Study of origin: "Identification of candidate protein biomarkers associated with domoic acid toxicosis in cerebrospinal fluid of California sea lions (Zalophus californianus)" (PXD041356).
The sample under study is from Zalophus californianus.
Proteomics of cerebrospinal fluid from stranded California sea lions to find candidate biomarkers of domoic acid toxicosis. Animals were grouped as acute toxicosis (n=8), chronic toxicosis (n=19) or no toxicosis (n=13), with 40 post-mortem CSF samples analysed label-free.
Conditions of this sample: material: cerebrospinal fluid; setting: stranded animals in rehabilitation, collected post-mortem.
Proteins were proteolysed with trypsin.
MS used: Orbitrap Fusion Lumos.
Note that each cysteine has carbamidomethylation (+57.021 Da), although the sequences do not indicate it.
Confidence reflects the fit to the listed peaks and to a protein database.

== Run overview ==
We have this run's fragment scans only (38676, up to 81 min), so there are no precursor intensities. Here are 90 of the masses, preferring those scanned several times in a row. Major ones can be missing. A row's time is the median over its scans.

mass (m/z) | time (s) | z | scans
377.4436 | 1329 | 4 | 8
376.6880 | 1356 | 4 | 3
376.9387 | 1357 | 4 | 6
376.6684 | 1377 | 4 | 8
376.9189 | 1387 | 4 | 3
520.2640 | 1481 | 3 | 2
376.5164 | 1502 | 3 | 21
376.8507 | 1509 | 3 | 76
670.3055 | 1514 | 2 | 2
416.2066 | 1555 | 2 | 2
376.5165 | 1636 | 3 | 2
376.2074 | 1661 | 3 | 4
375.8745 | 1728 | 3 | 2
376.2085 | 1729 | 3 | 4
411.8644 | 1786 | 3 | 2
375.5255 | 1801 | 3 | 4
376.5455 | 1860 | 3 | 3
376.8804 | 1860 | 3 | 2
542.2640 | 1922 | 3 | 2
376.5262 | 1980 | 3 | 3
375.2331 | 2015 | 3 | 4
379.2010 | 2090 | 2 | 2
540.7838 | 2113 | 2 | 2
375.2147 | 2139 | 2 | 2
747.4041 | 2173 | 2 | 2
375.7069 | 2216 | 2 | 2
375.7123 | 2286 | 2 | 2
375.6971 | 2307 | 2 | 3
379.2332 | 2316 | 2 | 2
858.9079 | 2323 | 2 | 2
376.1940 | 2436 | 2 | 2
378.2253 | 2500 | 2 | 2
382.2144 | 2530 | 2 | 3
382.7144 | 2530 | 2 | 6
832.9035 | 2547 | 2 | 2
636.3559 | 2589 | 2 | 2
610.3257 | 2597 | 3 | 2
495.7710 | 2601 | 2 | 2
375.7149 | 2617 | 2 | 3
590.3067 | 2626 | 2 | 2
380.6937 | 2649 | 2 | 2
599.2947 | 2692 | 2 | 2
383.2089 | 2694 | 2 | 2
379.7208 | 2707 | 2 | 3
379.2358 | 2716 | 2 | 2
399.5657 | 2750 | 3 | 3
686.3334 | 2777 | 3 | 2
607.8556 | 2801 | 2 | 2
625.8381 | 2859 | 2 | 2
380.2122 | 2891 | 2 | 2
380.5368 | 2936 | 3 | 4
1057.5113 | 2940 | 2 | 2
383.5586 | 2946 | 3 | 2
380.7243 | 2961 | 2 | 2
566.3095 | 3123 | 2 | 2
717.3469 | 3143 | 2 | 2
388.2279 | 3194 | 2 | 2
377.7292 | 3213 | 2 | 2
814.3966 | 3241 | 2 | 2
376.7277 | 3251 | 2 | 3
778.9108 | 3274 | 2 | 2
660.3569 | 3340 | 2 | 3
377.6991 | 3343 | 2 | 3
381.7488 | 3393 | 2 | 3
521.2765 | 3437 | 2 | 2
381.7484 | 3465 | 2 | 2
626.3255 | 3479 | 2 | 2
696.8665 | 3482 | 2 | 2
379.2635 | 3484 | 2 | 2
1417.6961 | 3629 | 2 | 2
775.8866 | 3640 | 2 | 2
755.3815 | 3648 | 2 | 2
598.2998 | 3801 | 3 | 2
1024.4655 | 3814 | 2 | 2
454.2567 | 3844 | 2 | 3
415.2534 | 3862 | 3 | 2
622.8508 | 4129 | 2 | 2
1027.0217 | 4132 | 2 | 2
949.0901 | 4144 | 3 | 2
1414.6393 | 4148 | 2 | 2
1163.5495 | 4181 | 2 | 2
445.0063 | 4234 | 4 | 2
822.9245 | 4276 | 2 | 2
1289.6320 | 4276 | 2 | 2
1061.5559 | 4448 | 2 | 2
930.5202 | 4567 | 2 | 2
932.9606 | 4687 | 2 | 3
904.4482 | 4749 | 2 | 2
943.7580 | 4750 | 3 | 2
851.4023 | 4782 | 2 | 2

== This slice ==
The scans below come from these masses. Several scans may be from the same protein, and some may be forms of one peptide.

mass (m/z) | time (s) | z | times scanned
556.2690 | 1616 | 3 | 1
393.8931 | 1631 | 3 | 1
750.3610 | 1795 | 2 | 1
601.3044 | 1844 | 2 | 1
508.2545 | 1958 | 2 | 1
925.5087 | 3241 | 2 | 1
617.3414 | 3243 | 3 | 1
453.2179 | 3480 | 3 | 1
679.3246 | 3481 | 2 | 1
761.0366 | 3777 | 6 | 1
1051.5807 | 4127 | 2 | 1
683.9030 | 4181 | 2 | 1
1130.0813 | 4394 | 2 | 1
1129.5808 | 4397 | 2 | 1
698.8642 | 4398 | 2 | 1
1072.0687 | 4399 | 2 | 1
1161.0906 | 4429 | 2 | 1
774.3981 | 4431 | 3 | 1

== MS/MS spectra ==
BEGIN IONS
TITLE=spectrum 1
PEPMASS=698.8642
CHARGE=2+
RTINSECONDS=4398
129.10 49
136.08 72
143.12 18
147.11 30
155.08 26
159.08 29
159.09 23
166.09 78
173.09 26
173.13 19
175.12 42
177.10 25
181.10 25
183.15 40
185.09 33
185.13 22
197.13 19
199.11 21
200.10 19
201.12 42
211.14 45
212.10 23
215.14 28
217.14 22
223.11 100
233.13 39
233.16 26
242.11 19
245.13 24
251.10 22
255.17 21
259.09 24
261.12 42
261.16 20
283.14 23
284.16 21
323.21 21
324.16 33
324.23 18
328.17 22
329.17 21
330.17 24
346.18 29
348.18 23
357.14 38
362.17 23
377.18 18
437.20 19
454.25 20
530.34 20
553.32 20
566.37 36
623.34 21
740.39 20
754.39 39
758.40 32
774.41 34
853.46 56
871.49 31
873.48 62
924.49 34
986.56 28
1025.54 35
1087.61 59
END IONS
Proposed peptides:
- EELTAVMSFLTR 0.90
Source protein: Amine oxidase (AOC3, A0A6P9F494)
Assigned peaks: 175.12 -> y(1), 623.34 -> y(5), 754.39 -> y(6), 853.46 -> y(7), 924.49 -> y(8), 1025.54 -> y(9), 259.09 -> b(2)

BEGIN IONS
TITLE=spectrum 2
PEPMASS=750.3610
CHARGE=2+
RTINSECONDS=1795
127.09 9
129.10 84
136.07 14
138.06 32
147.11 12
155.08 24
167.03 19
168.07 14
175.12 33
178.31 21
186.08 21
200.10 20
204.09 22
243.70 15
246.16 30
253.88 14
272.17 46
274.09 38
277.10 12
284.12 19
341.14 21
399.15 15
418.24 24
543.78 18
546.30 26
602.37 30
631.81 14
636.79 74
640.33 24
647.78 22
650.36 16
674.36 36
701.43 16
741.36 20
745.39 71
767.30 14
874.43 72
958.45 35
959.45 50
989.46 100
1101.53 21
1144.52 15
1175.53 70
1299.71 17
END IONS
Proposed peptides:
- LGGPGEDEAQQTAAR 0.99
Source protein: Transmembrane protein 161A (TMEM161A, A0A6J2CMR3)
Assigned peaks: 175.12 -> y(1), 246.16 -> y(2), 418.24 -> y(4), 546.30 -> y(5), 674.36 -> y(6), 745.39 -> y(7), 874.43 -> y(8), 989.46 -> y(9), 1175.53 -> y(11), 636.79 -> y(12)++, 741.36 -> precursor-H2O++, 127.09 -> GP-CO internal, 155.08 -> GP internal, 200.10 -> AQ internal, 284.12 -> PGE internal, 341.14 -> GPGE internal

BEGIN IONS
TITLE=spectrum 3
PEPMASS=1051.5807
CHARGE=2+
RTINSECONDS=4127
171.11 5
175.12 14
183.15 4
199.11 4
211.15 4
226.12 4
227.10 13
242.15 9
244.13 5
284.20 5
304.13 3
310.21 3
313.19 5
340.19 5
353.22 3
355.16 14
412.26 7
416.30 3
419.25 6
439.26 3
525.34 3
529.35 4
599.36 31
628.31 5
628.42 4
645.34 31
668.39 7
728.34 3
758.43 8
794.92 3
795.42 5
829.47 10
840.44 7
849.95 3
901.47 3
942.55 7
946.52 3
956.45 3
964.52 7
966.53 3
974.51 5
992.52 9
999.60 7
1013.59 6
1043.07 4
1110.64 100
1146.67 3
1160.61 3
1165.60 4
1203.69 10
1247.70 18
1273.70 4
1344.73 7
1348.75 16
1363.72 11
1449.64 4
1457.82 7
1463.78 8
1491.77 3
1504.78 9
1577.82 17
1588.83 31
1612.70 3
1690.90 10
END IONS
Proposed peptides:
- VAIQLNDTHPALAIPELMR 0.99
Source protein: Alpha-1,4 glucan phosphorylase (PYGB, A0A6J2FCW8)
Assigned peaks: 175.12 -> y(1), 419.25 -> y(3), 645.34 -> y(5), 758.43 -> y(6), 829.47 -> y(7), 942.55 -> y(8), 1013.59 -> y(9), 1110.64 -> y(10), 1247.70 -> y(11), 1348.75 -> y(12), 1463.78 -> y(13), 1577.82 -> y(14), 1690.90 -> y(15), 966.53 -> y(17)++, 171.11 -> b(2), 284.20 -> b(3), 412.26 -> b(4), 525.34 -> b(5), 992.52 -> b(9), 1160.61 -> b(11), 1273.70 -> b(12), 1344.73 -> b(13), 1457.82 -> b(14), 964.52 -> b(18)++, 628.31 -> y(5)-NH3, 901.47 -> y(16)-NH3++, 974.51 -> b(9)-H2O, 1043.07 -> precursor-NH3++, 183.15 -> IP-CO internal, 199.11 -> PE-CO internal, 211.15 -> IP internal, 227.10 -> PE internal, 242.15 -> IQ internal, 313.19 -> AIQ internal, 340.19 -> IPE internal, 353.22 -> PALA internal

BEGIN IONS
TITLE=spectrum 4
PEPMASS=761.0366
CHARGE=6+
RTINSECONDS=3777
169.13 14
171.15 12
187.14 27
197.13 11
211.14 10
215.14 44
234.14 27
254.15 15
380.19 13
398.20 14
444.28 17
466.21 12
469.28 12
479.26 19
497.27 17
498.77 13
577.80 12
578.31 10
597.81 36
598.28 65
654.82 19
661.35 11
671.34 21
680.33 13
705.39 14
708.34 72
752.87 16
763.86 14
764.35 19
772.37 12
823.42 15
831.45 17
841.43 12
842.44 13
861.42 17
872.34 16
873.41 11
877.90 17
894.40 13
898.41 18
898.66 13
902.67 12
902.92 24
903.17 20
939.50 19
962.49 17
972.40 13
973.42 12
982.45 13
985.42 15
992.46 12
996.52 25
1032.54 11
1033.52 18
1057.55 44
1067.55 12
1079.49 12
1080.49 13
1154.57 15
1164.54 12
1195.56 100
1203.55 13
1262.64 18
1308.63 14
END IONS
Proposed peptides: not identified

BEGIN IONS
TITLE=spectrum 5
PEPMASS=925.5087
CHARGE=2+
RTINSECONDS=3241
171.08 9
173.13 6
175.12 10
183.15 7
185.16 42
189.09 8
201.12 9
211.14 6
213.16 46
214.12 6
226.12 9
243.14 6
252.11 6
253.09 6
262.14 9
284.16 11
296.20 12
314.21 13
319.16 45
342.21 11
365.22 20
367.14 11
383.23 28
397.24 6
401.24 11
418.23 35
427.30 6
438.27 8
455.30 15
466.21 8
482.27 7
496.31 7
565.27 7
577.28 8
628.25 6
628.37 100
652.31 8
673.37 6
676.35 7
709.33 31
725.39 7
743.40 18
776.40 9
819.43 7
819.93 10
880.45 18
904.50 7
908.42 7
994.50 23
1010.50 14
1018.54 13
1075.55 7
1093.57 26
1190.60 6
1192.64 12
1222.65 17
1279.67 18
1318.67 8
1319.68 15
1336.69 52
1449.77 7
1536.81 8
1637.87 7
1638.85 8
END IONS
Proposed peptides:
- LVTSIGSVVNHDPIVGDK 0.99
Source protein: Alpha-1,4 glucan phosphorylase (PYGB, A0A6J2FCW8)
Assigned peaks: 262.14 -> y(2), 319.16 -> y(3), 418.23 -> y(4), 628.37 -> y(6), 743.40 -> y(7), 880.45 -> y(8), 994.50 -> y(9), 1093.57 -> y(10), 1192.64 -> y(11), 1279.67 -> y(12), 1336.69 -> y(13), 1449.77 -> y(14), 725.39 -> y(14)++, 1536.81 -> y(15), 1637.87 -> y(16), 819.43 -> y(16)++, 213.16 -> b(2), 314.21 -> b(3), 401.24 -> b(4), 1222.65 -> b(12), 1319.68 -> b(13), 1075.55 -> y(10)-H2O, 1318.67 -> y(13)-H2O, 296.20 -> b(3)-H2O, 383.23 -> b(4)-H2O, 496.31 -> b(5)-H2O, 185.16 -> a(2), 171.08 -> TS-H2O internal, 173.13 -> VT-CO internal, 183.15 -> PI-CO internal, 189.09 -> TS internal, 201.12 -> VT internal, 211.14 -> PI internal, 214.12 -> VN internal, 252.11 -> NH internal, 253.09 -> HD internal, 367.14 -> NHD internal, 466.21 -> VNHD internal, 482.27 -> PIVGD internal, 819.93 -> y(16)++ M+1

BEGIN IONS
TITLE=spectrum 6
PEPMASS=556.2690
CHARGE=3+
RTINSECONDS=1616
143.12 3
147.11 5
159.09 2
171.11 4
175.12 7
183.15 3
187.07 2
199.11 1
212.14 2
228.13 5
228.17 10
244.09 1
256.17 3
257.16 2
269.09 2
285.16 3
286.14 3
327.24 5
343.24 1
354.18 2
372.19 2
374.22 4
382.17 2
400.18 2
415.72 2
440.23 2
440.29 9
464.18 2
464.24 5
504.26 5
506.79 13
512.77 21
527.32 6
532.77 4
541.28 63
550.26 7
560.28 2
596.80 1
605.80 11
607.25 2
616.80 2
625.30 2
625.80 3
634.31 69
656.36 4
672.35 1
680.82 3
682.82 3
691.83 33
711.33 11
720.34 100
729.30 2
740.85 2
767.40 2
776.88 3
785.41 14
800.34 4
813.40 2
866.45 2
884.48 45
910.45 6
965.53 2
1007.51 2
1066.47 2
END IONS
Proposed peptides:
- GGLGDGEGPPGGRGEAQR 0.99
Source protein: Synaptic vesicle glycoprotein 2A (SV2A, A0A6J2E274)
Assigned peaks: 175.12 -> y(1), 374.22 -> y(3), 560.28 -> y(5), 415.72 -> y(8)++, 464.24 -> y(9)++, 512.77 -> y(10)++, 541.28 -> y(11)++, 605.80 -> y(12)++, 634.31 -> y(13)++, 691.83 -> y(14)++, 720.34 -> y(15)++, 776.88 -> y(16)++, 228.13 -> b(3), 285.16 -> b(4), 400.18 -> b(5), 682.82 -> b(16)++, 813.40 -> y(8)-NH3, 910.45 -> y(9)-NH3, 1007.51 -> y(10)-NH3, 504.26 -> y(10)-NH3++, 532.77 -> y(11)-NH3++, 596.80 -> y(12)-H2O++, 625.80 -> y(13)-NH3++, 711.33 -> y(15)-H2O++, 382.17 -> b(5)-H2O, 257.16 -> a(4), 372.19 -> a(5), 550.26 -> precursor-H2O+++, 143.12 -> GL-CO internal, 171.11 -> GL internal, 187.07 -> GE internal, 244.09 -> GEG internal, 286.14 -> LGD internal
Likely interfering peptide: VKVEESPPVK/2 at m/z 556.32, with 147.11 -> y(1), 228.17 -> b(2), 327.24 -> b(3), 343.24 -> y(3), 440.29 -> y(4), 527.32 -> y(5), 656.36 -> y(6), 672.35 -> b(6), 785.41 -> y(7), 884.48 -> y(8), 965.53 -> b(9)

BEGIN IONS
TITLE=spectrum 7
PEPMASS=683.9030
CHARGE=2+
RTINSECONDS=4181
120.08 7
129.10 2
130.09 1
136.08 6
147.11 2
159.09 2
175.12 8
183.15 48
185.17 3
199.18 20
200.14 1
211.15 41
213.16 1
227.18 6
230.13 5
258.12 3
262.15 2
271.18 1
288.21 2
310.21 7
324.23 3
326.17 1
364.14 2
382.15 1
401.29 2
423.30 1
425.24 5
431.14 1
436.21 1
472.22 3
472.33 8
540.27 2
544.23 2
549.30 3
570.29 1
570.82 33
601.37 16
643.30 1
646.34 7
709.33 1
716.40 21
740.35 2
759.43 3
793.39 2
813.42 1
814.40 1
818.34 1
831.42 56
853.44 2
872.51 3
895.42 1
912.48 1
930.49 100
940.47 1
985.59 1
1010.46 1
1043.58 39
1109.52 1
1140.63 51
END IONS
Proposed peptides:
- LLPLVDDEALIR 0.99
Source protein: Alpha-1,4 glucan phosphorylase (PYGB, A0A6J2FCW8)
Assigned peaks: 175.12 -> y(1), 288.21 -> y(2), 401.29 -> y(3), 472.33 -> y(4), 601.37 -> y(5), 716.40 -> y(6), 831.42 -> y(7), 930.49 -> y(8), 1043.58 -> y(9), 1140.63 -> y(10), 570.82 -> y(10)++, 227.18 -> b(2), 324.23 -> b(3), 271.18 -> y(2)-NH3, 813.42 -> y(7)-H2O, 814.40 -> y(7)-NH3, 912.48 -> y(8)-H2O, 199.18 -> a(2), 183.15 -> LP-CO internal, 185.17 -> LV-CO internal, 211.15 -> LP internal, 213.16 -> LV internal, 310.21 -> PLV internal, 423.30 -> LPLV internal, 425.24 -> PLVD internal, 431.14 -> DDEA internal, 540.27 -> PLVDD internal

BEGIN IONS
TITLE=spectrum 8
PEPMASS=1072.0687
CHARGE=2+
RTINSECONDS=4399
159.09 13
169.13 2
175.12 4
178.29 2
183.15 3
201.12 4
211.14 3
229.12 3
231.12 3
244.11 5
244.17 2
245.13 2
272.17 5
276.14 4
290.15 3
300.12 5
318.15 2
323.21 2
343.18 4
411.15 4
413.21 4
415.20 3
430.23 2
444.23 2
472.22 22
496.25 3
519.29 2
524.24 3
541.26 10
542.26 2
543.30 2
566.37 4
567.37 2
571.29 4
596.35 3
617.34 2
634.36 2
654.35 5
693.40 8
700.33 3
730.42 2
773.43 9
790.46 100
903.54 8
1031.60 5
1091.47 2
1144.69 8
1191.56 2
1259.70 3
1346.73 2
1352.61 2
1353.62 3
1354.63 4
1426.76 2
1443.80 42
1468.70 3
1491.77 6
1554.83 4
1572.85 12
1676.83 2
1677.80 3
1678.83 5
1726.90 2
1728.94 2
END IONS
Proposed peptides:
- DIWGVEPSDLQIPPPNLPR 0.99
Source protein: Alpha-1,4 glucan phosphorylase (PYGB, A0A6J2FCW8)
Assigned peaks: 175.12 -> y(1), 272.17 -> y(2), 596.35 -> y(5), 693.40 -> y(6), 790.46 -> y(7), 903.54 -> y(8), 1031.60 -> y(9), 1144.69 -> y(10), 1259.70 -> y(11), 1443.80 -> y(13), 1572.85 -> y(14), 1728.94 -> y(16), 229.12 -> b(2), 415.20 -> b(3), 472.22 -> b(4), 571.29 -> b(5), 700.33 -> b(6), 773.43 -> y(7)-NH3, 1426.76 -> y(13)-NH3, 1554.83 -> y(14)-H2O, 201.12 -> a(2), 444.23 -> a(4), 543.30 -> a(5), 183.15 -> IP-CO internal, 211.14 -> IP internal, 244.11 -> WG internal, 300.12 -> PSD internal, 343.18 -> WGV internal, 413.21 -> VEPS internal, 519.29 -> PPPNL internal, 541.26 -> PSDLQ internal, 654.35 -> PSDLQI internal, 159.09 -> imm W

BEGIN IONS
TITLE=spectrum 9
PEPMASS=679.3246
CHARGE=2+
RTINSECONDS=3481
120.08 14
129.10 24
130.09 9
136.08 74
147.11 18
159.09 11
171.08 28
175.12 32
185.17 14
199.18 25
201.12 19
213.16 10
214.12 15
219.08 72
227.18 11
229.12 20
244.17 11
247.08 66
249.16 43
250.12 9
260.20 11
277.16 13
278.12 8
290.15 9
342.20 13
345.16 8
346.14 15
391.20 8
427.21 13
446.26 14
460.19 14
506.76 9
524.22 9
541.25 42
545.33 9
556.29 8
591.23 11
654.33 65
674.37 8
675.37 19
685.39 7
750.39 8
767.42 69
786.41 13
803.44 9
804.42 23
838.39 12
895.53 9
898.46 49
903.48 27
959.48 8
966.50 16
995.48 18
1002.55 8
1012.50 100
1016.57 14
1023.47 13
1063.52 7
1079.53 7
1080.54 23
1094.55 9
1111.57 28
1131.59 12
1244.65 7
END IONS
Proposed peptides:
- DMVNMLLNHDR 0.99
Source protein: Alpha-1,4 glucan phosphorylase (PYGB, A0A6J2FCW8)
Assigned peaks: 175.12 -> y(1), 290.15 -> y(2), 427.21 -> y(3), 541.25 -> y(4), 654.33 -> y(5), 767.42 -> y(6), 898.46 -> y(7), 1012.50 -> y(8), 506.76 -> y(8)++, 1111.57 -> y(9), 556.29 -> y(9)++, 247.08 -> b(2), 346.14 -> b(3), 460.19 -> b(4), 591.23 -> b(5), 524.22 -> y(4)-NH3, 750.39 -> y(6)-NH3, 995.48 -> y(8)-NH3, 1094.55 -> y(9)-NH3, 219.08 -> a(2), 199.18 -> LL-CO internal, 214.12 -> VN internal, 227.18 -> LL internal, 345.16 -> MVN internal

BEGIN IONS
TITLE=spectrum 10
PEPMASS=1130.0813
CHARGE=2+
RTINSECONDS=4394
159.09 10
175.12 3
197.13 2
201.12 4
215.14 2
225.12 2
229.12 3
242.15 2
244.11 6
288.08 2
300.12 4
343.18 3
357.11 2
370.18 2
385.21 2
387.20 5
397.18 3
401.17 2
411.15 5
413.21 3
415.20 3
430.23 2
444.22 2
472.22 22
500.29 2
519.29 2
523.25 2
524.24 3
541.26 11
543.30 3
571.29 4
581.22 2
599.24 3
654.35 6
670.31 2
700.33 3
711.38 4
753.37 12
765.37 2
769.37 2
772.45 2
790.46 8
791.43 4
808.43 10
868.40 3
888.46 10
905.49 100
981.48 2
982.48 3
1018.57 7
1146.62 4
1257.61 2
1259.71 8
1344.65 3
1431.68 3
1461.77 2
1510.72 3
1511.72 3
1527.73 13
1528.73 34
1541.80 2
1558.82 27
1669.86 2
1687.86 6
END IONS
Proposed peptides:
- DIWGVEPSDLQIPPPNLPRD via the M+1 peak 0.99
Source protein: Alpha-1,4 glucan phosphorylase (PYGB, A0A6J2FCW8)
Assigned peaks: 387.20 -> y(3), 500.29 -> y(4), 711.38 -> y(6), 808.43 -> y(7), 905.49 -> y(8), 1018.57 -> y(9), 1146.62 -> y(10), 1259.71 -> y(11), 1461.77 -> y(13), 1558.82 -> y(14), 1687.86 -> y(15), 229.12 -> b(2), 415.20 -> b(3), 472.22 -> b(4), 571.29 -> b(5), 700.33 -> b(6), 370.18 -> y(3)-NH3, 888.46 -> y(8)-NH3, 1541.80 -> y(14)-NH3, 1669.86 -> y(15)-H2O, 201.12 -> a(2), 444.22 -> a(4), 543.30 -> a(5), 242.15 -> LQ internal, 244.11 -> WG internal, 300.12 -> PSD internal, 343.18 -> WGV internal, 413.21 -> VEPS internal, 519.29 -> PPPNL internal, 541.26 -> PSDLQ internal, 654.35 -> PSDLQI internal, 159.09 -> imm W

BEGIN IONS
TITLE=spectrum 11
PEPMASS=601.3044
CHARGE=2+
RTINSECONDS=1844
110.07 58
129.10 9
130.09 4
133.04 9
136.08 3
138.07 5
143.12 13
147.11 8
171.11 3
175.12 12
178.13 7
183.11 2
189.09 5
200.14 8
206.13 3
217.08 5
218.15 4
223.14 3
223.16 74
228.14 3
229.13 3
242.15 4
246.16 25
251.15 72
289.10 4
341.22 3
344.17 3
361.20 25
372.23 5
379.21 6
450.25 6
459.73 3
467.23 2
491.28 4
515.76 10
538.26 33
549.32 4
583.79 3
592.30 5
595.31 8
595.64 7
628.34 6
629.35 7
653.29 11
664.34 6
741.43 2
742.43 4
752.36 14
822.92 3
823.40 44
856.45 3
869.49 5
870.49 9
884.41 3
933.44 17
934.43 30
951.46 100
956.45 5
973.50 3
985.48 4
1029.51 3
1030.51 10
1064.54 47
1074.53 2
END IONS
Proposed peptides:
- HLQAVDYEAR 0.99
Source protein: Synaptic vesicle glycoprotein 2A (SV2A, A0A6J2E274)
Assigned peaks: 175.12 -> y(1), 246.16 -> y(2), 538.26 -> y(4), 653.29 -> y(5), 752.36 -> y(6), 823.40 -> y(7), 951.46 -> y(8), 1064.54 -> y(9), 251.15 -> b(2), 379.21 -> b(3), 450.25 -> b(4), 549.32 -> b(5), 664.34 -> b(6), 956.45 -> b(8), 229.13 -> y(2)-NH3, 933.44 -> y(8)-H2O, 934.43 -> y(8)-NH3, 467.23 -> y(8)-H2O++, 361.20 -> b(3)-H2O, 223.16 -> a(2), 592.30 -> precursor-H2O++, 143.12 -> AV-CO internal, 171.11 -> AV internal, 242.15 -> LQ internal, 110.07 -> imm H, 136.08 -> imm Y

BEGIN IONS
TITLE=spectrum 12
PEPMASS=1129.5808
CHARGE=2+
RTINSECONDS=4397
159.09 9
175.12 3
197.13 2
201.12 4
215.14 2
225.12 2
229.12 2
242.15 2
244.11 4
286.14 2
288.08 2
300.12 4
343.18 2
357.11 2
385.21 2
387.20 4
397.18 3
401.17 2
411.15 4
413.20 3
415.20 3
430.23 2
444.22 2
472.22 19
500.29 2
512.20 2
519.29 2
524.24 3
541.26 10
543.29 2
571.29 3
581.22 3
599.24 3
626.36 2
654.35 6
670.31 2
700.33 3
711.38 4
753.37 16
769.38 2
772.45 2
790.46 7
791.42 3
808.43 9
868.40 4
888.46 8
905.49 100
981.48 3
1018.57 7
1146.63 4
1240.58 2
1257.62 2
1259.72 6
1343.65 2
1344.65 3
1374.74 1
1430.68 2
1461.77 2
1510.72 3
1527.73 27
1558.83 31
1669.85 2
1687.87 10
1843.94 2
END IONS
Against scan 8, this peptide measures about 115.02 Da heavier. Shared peaks include scan 8's b(2), b(3), b(4), b(5) and b(6). Shifted by that mass: scan 8's y(2) to 387.20 (y(3) here), y(5) to 711.38 (y(6) here), y(6) to 808.43 (y(7) here), y(7) to 905.49 (y(8) here), y(8) to 1018.57 (y(9) here).
Proposed peptides:
- DIWGVEPSDLQIPPPNLPRD 0.99
Source protein: Alpha-1,4 glucan phosphorylase (PYGB, A0A6J2FCW8)
Assigned peaks: 387.20 -> y(3), 500.29 -> y(4), 711.38 -> y(6), 808.43 -> y(7), 905.49 -> y(8), 1018.57 -> y(9), 1146.63 -> y(10), 1259.72 -> y(11), 1374.74 -> y(12), 1461.77 -> y(13), 1558.83 -> y(14), 1687.87 -> y(15), 229.12 -> b(2), 415.20 -> b(3), 472.22 -> b(4), 571.29 -> b(5), 700.33 -> b(6), 1240.58 -> b(11), 888.46 -> y(8)-NH3, 1669.85 -> y(15)-H2O, 201.12 -> a(2), 444.22 -> a(4), 543.29 -> a(5), 242.15 -> LQ internal, 244.11 -> WG internal, 286.14 -> GVE internal, 300.12 -> PSD internal, 343.18 -> WGV internal, 413.20 -> VEPS internal, 519.29 -> PPPNL internal, 541.26 -> PSDLQ internal, 654.35 -> PSDLQI internal, 159.09 -> imm W

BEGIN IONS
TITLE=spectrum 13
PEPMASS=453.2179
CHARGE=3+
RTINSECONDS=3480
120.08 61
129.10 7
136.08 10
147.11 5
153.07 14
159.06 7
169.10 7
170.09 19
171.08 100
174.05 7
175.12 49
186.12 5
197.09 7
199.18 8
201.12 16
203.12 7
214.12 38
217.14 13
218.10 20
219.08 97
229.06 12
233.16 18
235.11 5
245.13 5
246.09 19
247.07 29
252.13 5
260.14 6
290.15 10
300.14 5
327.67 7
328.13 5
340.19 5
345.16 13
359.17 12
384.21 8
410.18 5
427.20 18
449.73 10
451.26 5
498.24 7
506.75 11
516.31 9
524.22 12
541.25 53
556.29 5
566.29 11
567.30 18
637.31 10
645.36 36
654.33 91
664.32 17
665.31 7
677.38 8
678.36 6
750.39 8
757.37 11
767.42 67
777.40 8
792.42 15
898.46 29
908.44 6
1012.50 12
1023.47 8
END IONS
Same neutral mass as scan 9, at another charge and at about the same time. The peaks in common include that scan's y(3), y(4), y(5), y(6), y(7), y(8), y(8)++ and y(9)++.
Proposed peptides:
- DMVNMLLNHDR 0.99
Source protein: Alpha-1,4 glucan phosphorylase (PYGB, A0A6J2FCW8)
Assigned peaks: 175.12 -> y(1), 290.15 -> y(2), 427.20 -> y(3), 541.25 -> y(4), 654.33 -> y(5), 327.67 -> y(5)++, 767.42 -> y(6), 384.21 -> y(6)++, 898.46 -> y(7), 449.73 -> y(7)++, 1012.50 -> y(8), 506.75 -> y(8)++, 556.29 -> y(9)++, 247.07 -> b(2), 410.18 -> y(3)-NH3, 524.22 -> y(4)-NH3, 637.31 -> y(5)-NH3, 750.39 -> y(6)-NH3, 498.24 -> y(8)-NH3++, 229.06 -> b(2)-H2O, 328.13 -> b(3)-H2O, 219.08 -> a(2), 186.12 -> VN-CO internal, 214.12 -> VN internal, 217.14 -> ML-CO internal, 218.10 -> NM-CO internal, 245.13 -> ML internal, 246.09 -> NM internal, 345.16 -> MVN internal, 359.17 -> NML internal

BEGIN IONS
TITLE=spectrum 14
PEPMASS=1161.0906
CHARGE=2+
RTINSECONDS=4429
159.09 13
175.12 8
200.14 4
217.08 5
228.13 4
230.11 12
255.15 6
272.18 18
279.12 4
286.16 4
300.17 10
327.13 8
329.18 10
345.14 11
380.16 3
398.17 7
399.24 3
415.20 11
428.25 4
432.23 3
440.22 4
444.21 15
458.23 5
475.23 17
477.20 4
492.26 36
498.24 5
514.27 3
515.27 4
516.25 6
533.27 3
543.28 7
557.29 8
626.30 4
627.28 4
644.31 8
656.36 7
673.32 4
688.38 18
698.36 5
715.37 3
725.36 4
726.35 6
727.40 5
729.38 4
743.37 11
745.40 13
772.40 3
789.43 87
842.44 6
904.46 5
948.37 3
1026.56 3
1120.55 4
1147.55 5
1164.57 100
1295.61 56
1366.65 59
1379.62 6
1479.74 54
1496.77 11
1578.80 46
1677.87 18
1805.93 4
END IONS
Proposed peptides:
- WLDTQVVLAMPYDTPVPGYR 0.99
Source protein: Alpha-1,4 glucan phosphorylase (PYGB, A0A6J2FCW8)
Assigned peaks: 175.12 -> y(1), 492.26 -> y(4), 688.38 -> y(6), 789.43 -> y(7), 904.46 -> y(8), 1164.57 -> y(10), 1295.61 -> y(11), 1366.65 -> y(12), 1479.74 -> y(13), 1578.80 -> y(14), 1677.87 -> y(15), 1805.93 -> y(16), 300.17 -> b(2), 415.20 -> b(3), 516.25 -> b(4), 644.31 -> b(5), 743.37 -> b(6), 842.44 -> b(7), 1026.56 -> b(9), 475.23 -> y(4)-NH3, 772.40 -> y(7)-NH3, 1147.55 -> y(10)-NH3, 498.24 -> b(4)-H2O, 626.30 -> b(5)-H2O, 627.28 -> b(5)-NH3, 725.36 -> b(6)-H2O, 726.35 -> b(6)-NH3, 272.18 -> a(2), 217.08 -> DT internal, 228.13 -> QV internal, 230.11 -> TQ internal, 327.13 -> DTQ-H2O internal, 329.18 -> TQV internal, 345.14 -> DTQ internal, 428.25 -> TQVV internal, 444.21 -> DTQV internal, 458.23 -> LDTQ internal, 477.20 -> PYDT internal, 514.27 -> PVPGY internal, 673.32 -> PYDTPV internal, 159.09 -> imm W

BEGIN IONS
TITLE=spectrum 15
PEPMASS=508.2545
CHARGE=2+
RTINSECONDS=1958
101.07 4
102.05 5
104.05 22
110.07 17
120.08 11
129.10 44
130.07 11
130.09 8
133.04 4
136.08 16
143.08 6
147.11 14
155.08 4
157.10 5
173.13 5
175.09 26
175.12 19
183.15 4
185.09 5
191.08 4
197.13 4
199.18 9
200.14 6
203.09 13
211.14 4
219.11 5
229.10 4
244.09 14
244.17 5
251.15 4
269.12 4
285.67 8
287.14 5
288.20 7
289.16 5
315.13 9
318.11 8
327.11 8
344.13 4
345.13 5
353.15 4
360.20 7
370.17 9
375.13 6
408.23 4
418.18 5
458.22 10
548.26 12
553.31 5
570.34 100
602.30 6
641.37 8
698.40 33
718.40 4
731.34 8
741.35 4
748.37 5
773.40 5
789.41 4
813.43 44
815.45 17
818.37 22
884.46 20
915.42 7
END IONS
Proposed peptides:
- MADGAPLAGGR 0.99
Source protein: Synaptic vesicle glycoprotein 2A (SV2A, A0A6J2E274)
Assigned peaks: 175.12 -> y(1), 289.16 -> y(3), 360.20 -> y(4), 570.34 -> y(6), 285.67 -> y(6)++, 641.37 -> y(7), 698.40 -> y(8), 813.43 -> y(9), 884.46 -> y(10), 203.09 -> b(2), 318.11 -> b(3), 375.13 -> b(4), 553.31 -> y(6)-NH3, 175.09 -> a(2), 183.15 -> PL-CO internal, 211.14 -> PL internal, 244.09 -> ADG internal, 315.13 -> ADGA internal, 104.05 -> imm M

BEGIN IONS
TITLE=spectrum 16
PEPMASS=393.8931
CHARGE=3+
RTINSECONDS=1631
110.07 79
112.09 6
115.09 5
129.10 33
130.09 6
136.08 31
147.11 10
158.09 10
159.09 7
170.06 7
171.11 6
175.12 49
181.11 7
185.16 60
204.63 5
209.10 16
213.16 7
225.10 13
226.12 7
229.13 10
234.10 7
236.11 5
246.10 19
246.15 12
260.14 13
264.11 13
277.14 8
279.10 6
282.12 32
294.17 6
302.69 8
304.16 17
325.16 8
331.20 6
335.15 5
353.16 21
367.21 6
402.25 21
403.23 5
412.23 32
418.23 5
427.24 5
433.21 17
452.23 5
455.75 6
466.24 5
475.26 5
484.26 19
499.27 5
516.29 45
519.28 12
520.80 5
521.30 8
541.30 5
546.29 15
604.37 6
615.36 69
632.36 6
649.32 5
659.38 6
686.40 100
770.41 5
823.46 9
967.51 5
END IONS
Proposed peptides:
- VIGSHAVNGVAR 0.99
Source protein: Alpha-1,4 glucan phosphorylase (PYGB, A0A6J2FCW8)
Assigned peaks: 175.12 -> y(1), 402.25 -> y(4), 516.29 -> y(5), 615.36 -> y(6), 686.40 -> y(7), 823.46 -> y(8), 412.23 -> y(8)++, 455.75 -> y(9)++, 967.51 -> y(10), 484.26 -> y(10)++, 213.16 -> b(2), 158.09 -> y(1)-NH3, 229.13 -> y(2)-NH3, 499.27 -> y(5)-NH3, 475.26 -> y(10)-H2O++, 185.16 -> a(2), 171.11 -> IG internal, 181.11 -> HA-CO internal, 209.10 -> HA internal, 225.10 -> SH internal, 264.11 -> GSH-H2O internal, 282.12 -> GSH internal, 353.16 -> GSHA internal, 110.07 -> imm H, 112.09 -> imm R-NH3

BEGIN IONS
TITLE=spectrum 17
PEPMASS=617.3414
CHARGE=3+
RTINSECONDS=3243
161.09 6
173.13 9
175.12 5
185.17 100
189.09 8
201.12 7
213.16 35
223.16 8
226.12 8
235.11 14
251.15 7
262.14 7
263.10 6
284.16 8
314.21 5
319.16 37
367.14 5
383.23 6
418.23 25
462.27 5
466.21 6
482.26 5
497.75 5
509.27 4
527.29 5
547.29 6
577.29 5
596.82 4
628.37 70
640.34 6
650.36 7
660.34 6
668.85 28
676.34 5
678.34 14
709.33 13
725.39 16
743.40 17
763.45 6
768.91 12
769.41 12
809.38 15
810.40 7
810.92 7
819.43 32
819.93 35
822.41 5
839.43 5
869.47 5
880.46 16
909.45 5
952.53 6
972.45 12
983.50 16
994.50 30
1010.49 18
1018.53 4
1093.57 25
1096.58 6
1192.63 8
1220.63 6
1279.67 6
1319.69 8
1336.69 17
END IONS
The same neutral mass as scan 5, in a different charge state and at about the same time. Shared peaks include scan 5's y(8), y(9), y(10), y(11), y(12), y(13), y(14)++ and y(16)++.
Proposed peptides:
- LVTSIGSVVNHDPIVGDK 0.99
Source protein: Alpha-1,4 glucan phosphorylase (PYGB, A0A6J2FCW8)
Assigned peaks: 262.14 -> y(2), 319.16 -> y(3), 418.23 -> y(4), 628.37 -> y(6), 743.40 -> y(7), 880.46 -> y(8), 994.50 -> y(9), 497.75 -> y(9)++, 1093.57 -> y(10), 547.29 -> y(10)++, 1192.63 -> y(11), 596.82 -> y(11)++, 1279.67 -> y(12), 640.34 -> y(12)++, 1336.69 -> y(13), 668.85 -> y(13)++, 725.39 -> y(14)++, 768.91 -> y(15)++, 819.43 -> y(16)++, 213.16 -> b(2), 314.21 -> b(3), 660.34 -> y(13)-NH3++, 810.92 -> y(16)-NH3++, 383.23 -> b(4)-H2O, 185.17 -> a(2), 161.09 -> TS-CO internal, 173.13 -> VT-CO internal, 189.09 -> TS internal, 201.12 -> VT internal, 367.14 -> NHD internal, 466.21 -> VNHD internal, 482.26 -> PIVGD internal, 769.41 -> y(15)++ M+1, 819.93 -> y(16)++ M+1

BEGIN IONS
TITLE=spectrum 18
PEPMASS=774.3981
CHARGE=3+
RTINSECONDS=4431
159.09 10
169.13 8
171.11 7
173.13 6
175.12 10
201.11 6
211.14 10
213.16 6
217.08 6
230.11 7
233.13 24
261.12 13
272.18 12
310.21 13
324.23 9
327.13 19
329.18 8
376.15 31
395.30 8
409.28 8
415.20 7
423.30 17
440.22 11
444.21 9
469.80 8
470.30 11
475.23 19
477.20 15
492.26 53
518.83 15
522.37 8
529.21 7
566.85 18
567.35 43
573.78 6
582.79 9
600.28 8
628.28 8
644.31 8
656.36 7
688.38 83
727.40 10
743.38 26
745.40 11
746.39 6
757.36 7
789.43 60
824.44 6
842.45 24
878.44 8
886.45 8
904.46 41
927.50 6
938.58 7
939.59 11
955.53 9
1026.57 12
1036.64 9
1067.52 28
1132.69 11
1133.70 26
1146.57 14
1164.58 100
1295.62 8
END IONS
The same neutral mass as scan 14, at another charge and at about the same time. Recurring here: scan 14's b(9), y(1), y(4), y(6), y(7), y(8), y(10) and y(11).
Proposed peptides:
- WLDTQVVLAMPYDTPVPGYR 0.99
Source protein: Alpha-1,4 glucan phosphorylase (PYGB, A0A6J2FCW8)
Assigned peaks: 175.12 -> y(1), 492.26 -> y(4), 688.38 -> y(6), 789.43 -> y(7), 904.46 -> y(8), 1067.52 -> y(9), 1164.58 -> y(10), 582.79 -> y(10)++, 1295.62 -> y(11), 415.20 -> b(3), 644.31 -> b(5), 743.38 -> b(6), 842.45 -> b(7), 955.53 -> b(8), 1026.57 -> b(9), 475.23 -> y(4)-NH3, 886.45 -> y(8)-H2O, 1146.57 -> y(10)-H2O, 573.78 -> y(10)-H2O++, 824.44 -> b(7)-H2O, 272.18 -> a(2), 213.16 -> VL internal, 217.08 -> DT internal, 230.11 -> TQ internal, 233.13 -> PY-CO internal, 261.12 -> PY internal, 329.18 -> TQV internal, 376.15 -> PYD internal, 444.21 -> DTQV internal, 477.20 -> PYDT internal, 159.09 -> imm W

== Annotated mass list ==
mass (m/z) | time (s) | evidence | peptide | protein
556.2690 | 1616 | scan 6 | GGLGDGEGPPGGRGEAQR | SV2A
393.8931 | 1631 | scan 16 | VIGSHAVNGVAR | PYGB
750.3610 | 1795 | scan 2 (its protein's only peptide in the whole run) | LGGPGEDEAQQTAAR | TMEM161A (rests on one peptide)
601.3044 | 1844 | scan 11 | HLQAVDYEAR | SV2A
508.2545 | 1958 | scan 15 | MADGAPLAGGR | SV2A
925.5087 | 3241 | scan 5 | LVTSIGSVVNHDPIVGDK | PYGB
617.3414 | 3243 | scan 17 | LVTSIGSVVNHDPIVGDK | PYGB
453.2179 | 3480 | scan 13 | DMVNMLLNHDR | PYGB
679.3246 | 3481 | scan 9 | DMVNMLLNHDR | PYGB
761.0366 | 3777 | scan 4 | unlabelled | -
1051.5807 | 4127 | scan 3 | VAIQLNDTHPALAIPELMR | PYGB
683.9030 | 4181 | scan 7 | LLPLVDDEALIR | PYGB
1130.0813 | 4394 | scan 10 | DIWGVEPSDLQIPPPNLPRD via the M+1 peak | PYGB
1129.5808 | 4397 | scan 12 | DIWGVEPSDLQIPPPNLPRD | PYGB
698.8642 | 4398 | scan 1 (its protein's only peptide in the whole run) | EELTAVMSFLTR | AOC3 (rests on one peptide)
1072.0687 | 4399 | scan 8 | DIWGVEPSDLQIPPPNLPR | PYGB
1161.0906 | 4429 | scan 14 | WLDTQVVLAMPYDTPVPGYR | PYGB
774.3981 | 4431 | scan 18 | WLDTQVVLAMPYDTPVPGYR | PYGB

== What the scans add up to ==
- Scans 3, 5, 7, 8, 9, 10, 12, 13, 14, 16, 17 and 18: 8 peptides of Alpha-1,4 glucan phosphorylase (PYGB, A0A6J2FCW8). These scans cover residues 216-235, 334-352, 447-458, 522-533, 623-640, 761-771 and 824-843 of its 843 residues.
- Scans 6, 11 and 15: 3 peptides of Synaptic vesicle glycoprotein 2A (SV2A, A0A6J2E274). These scans cover residues 113-141 and 474-483 of its 742 residues.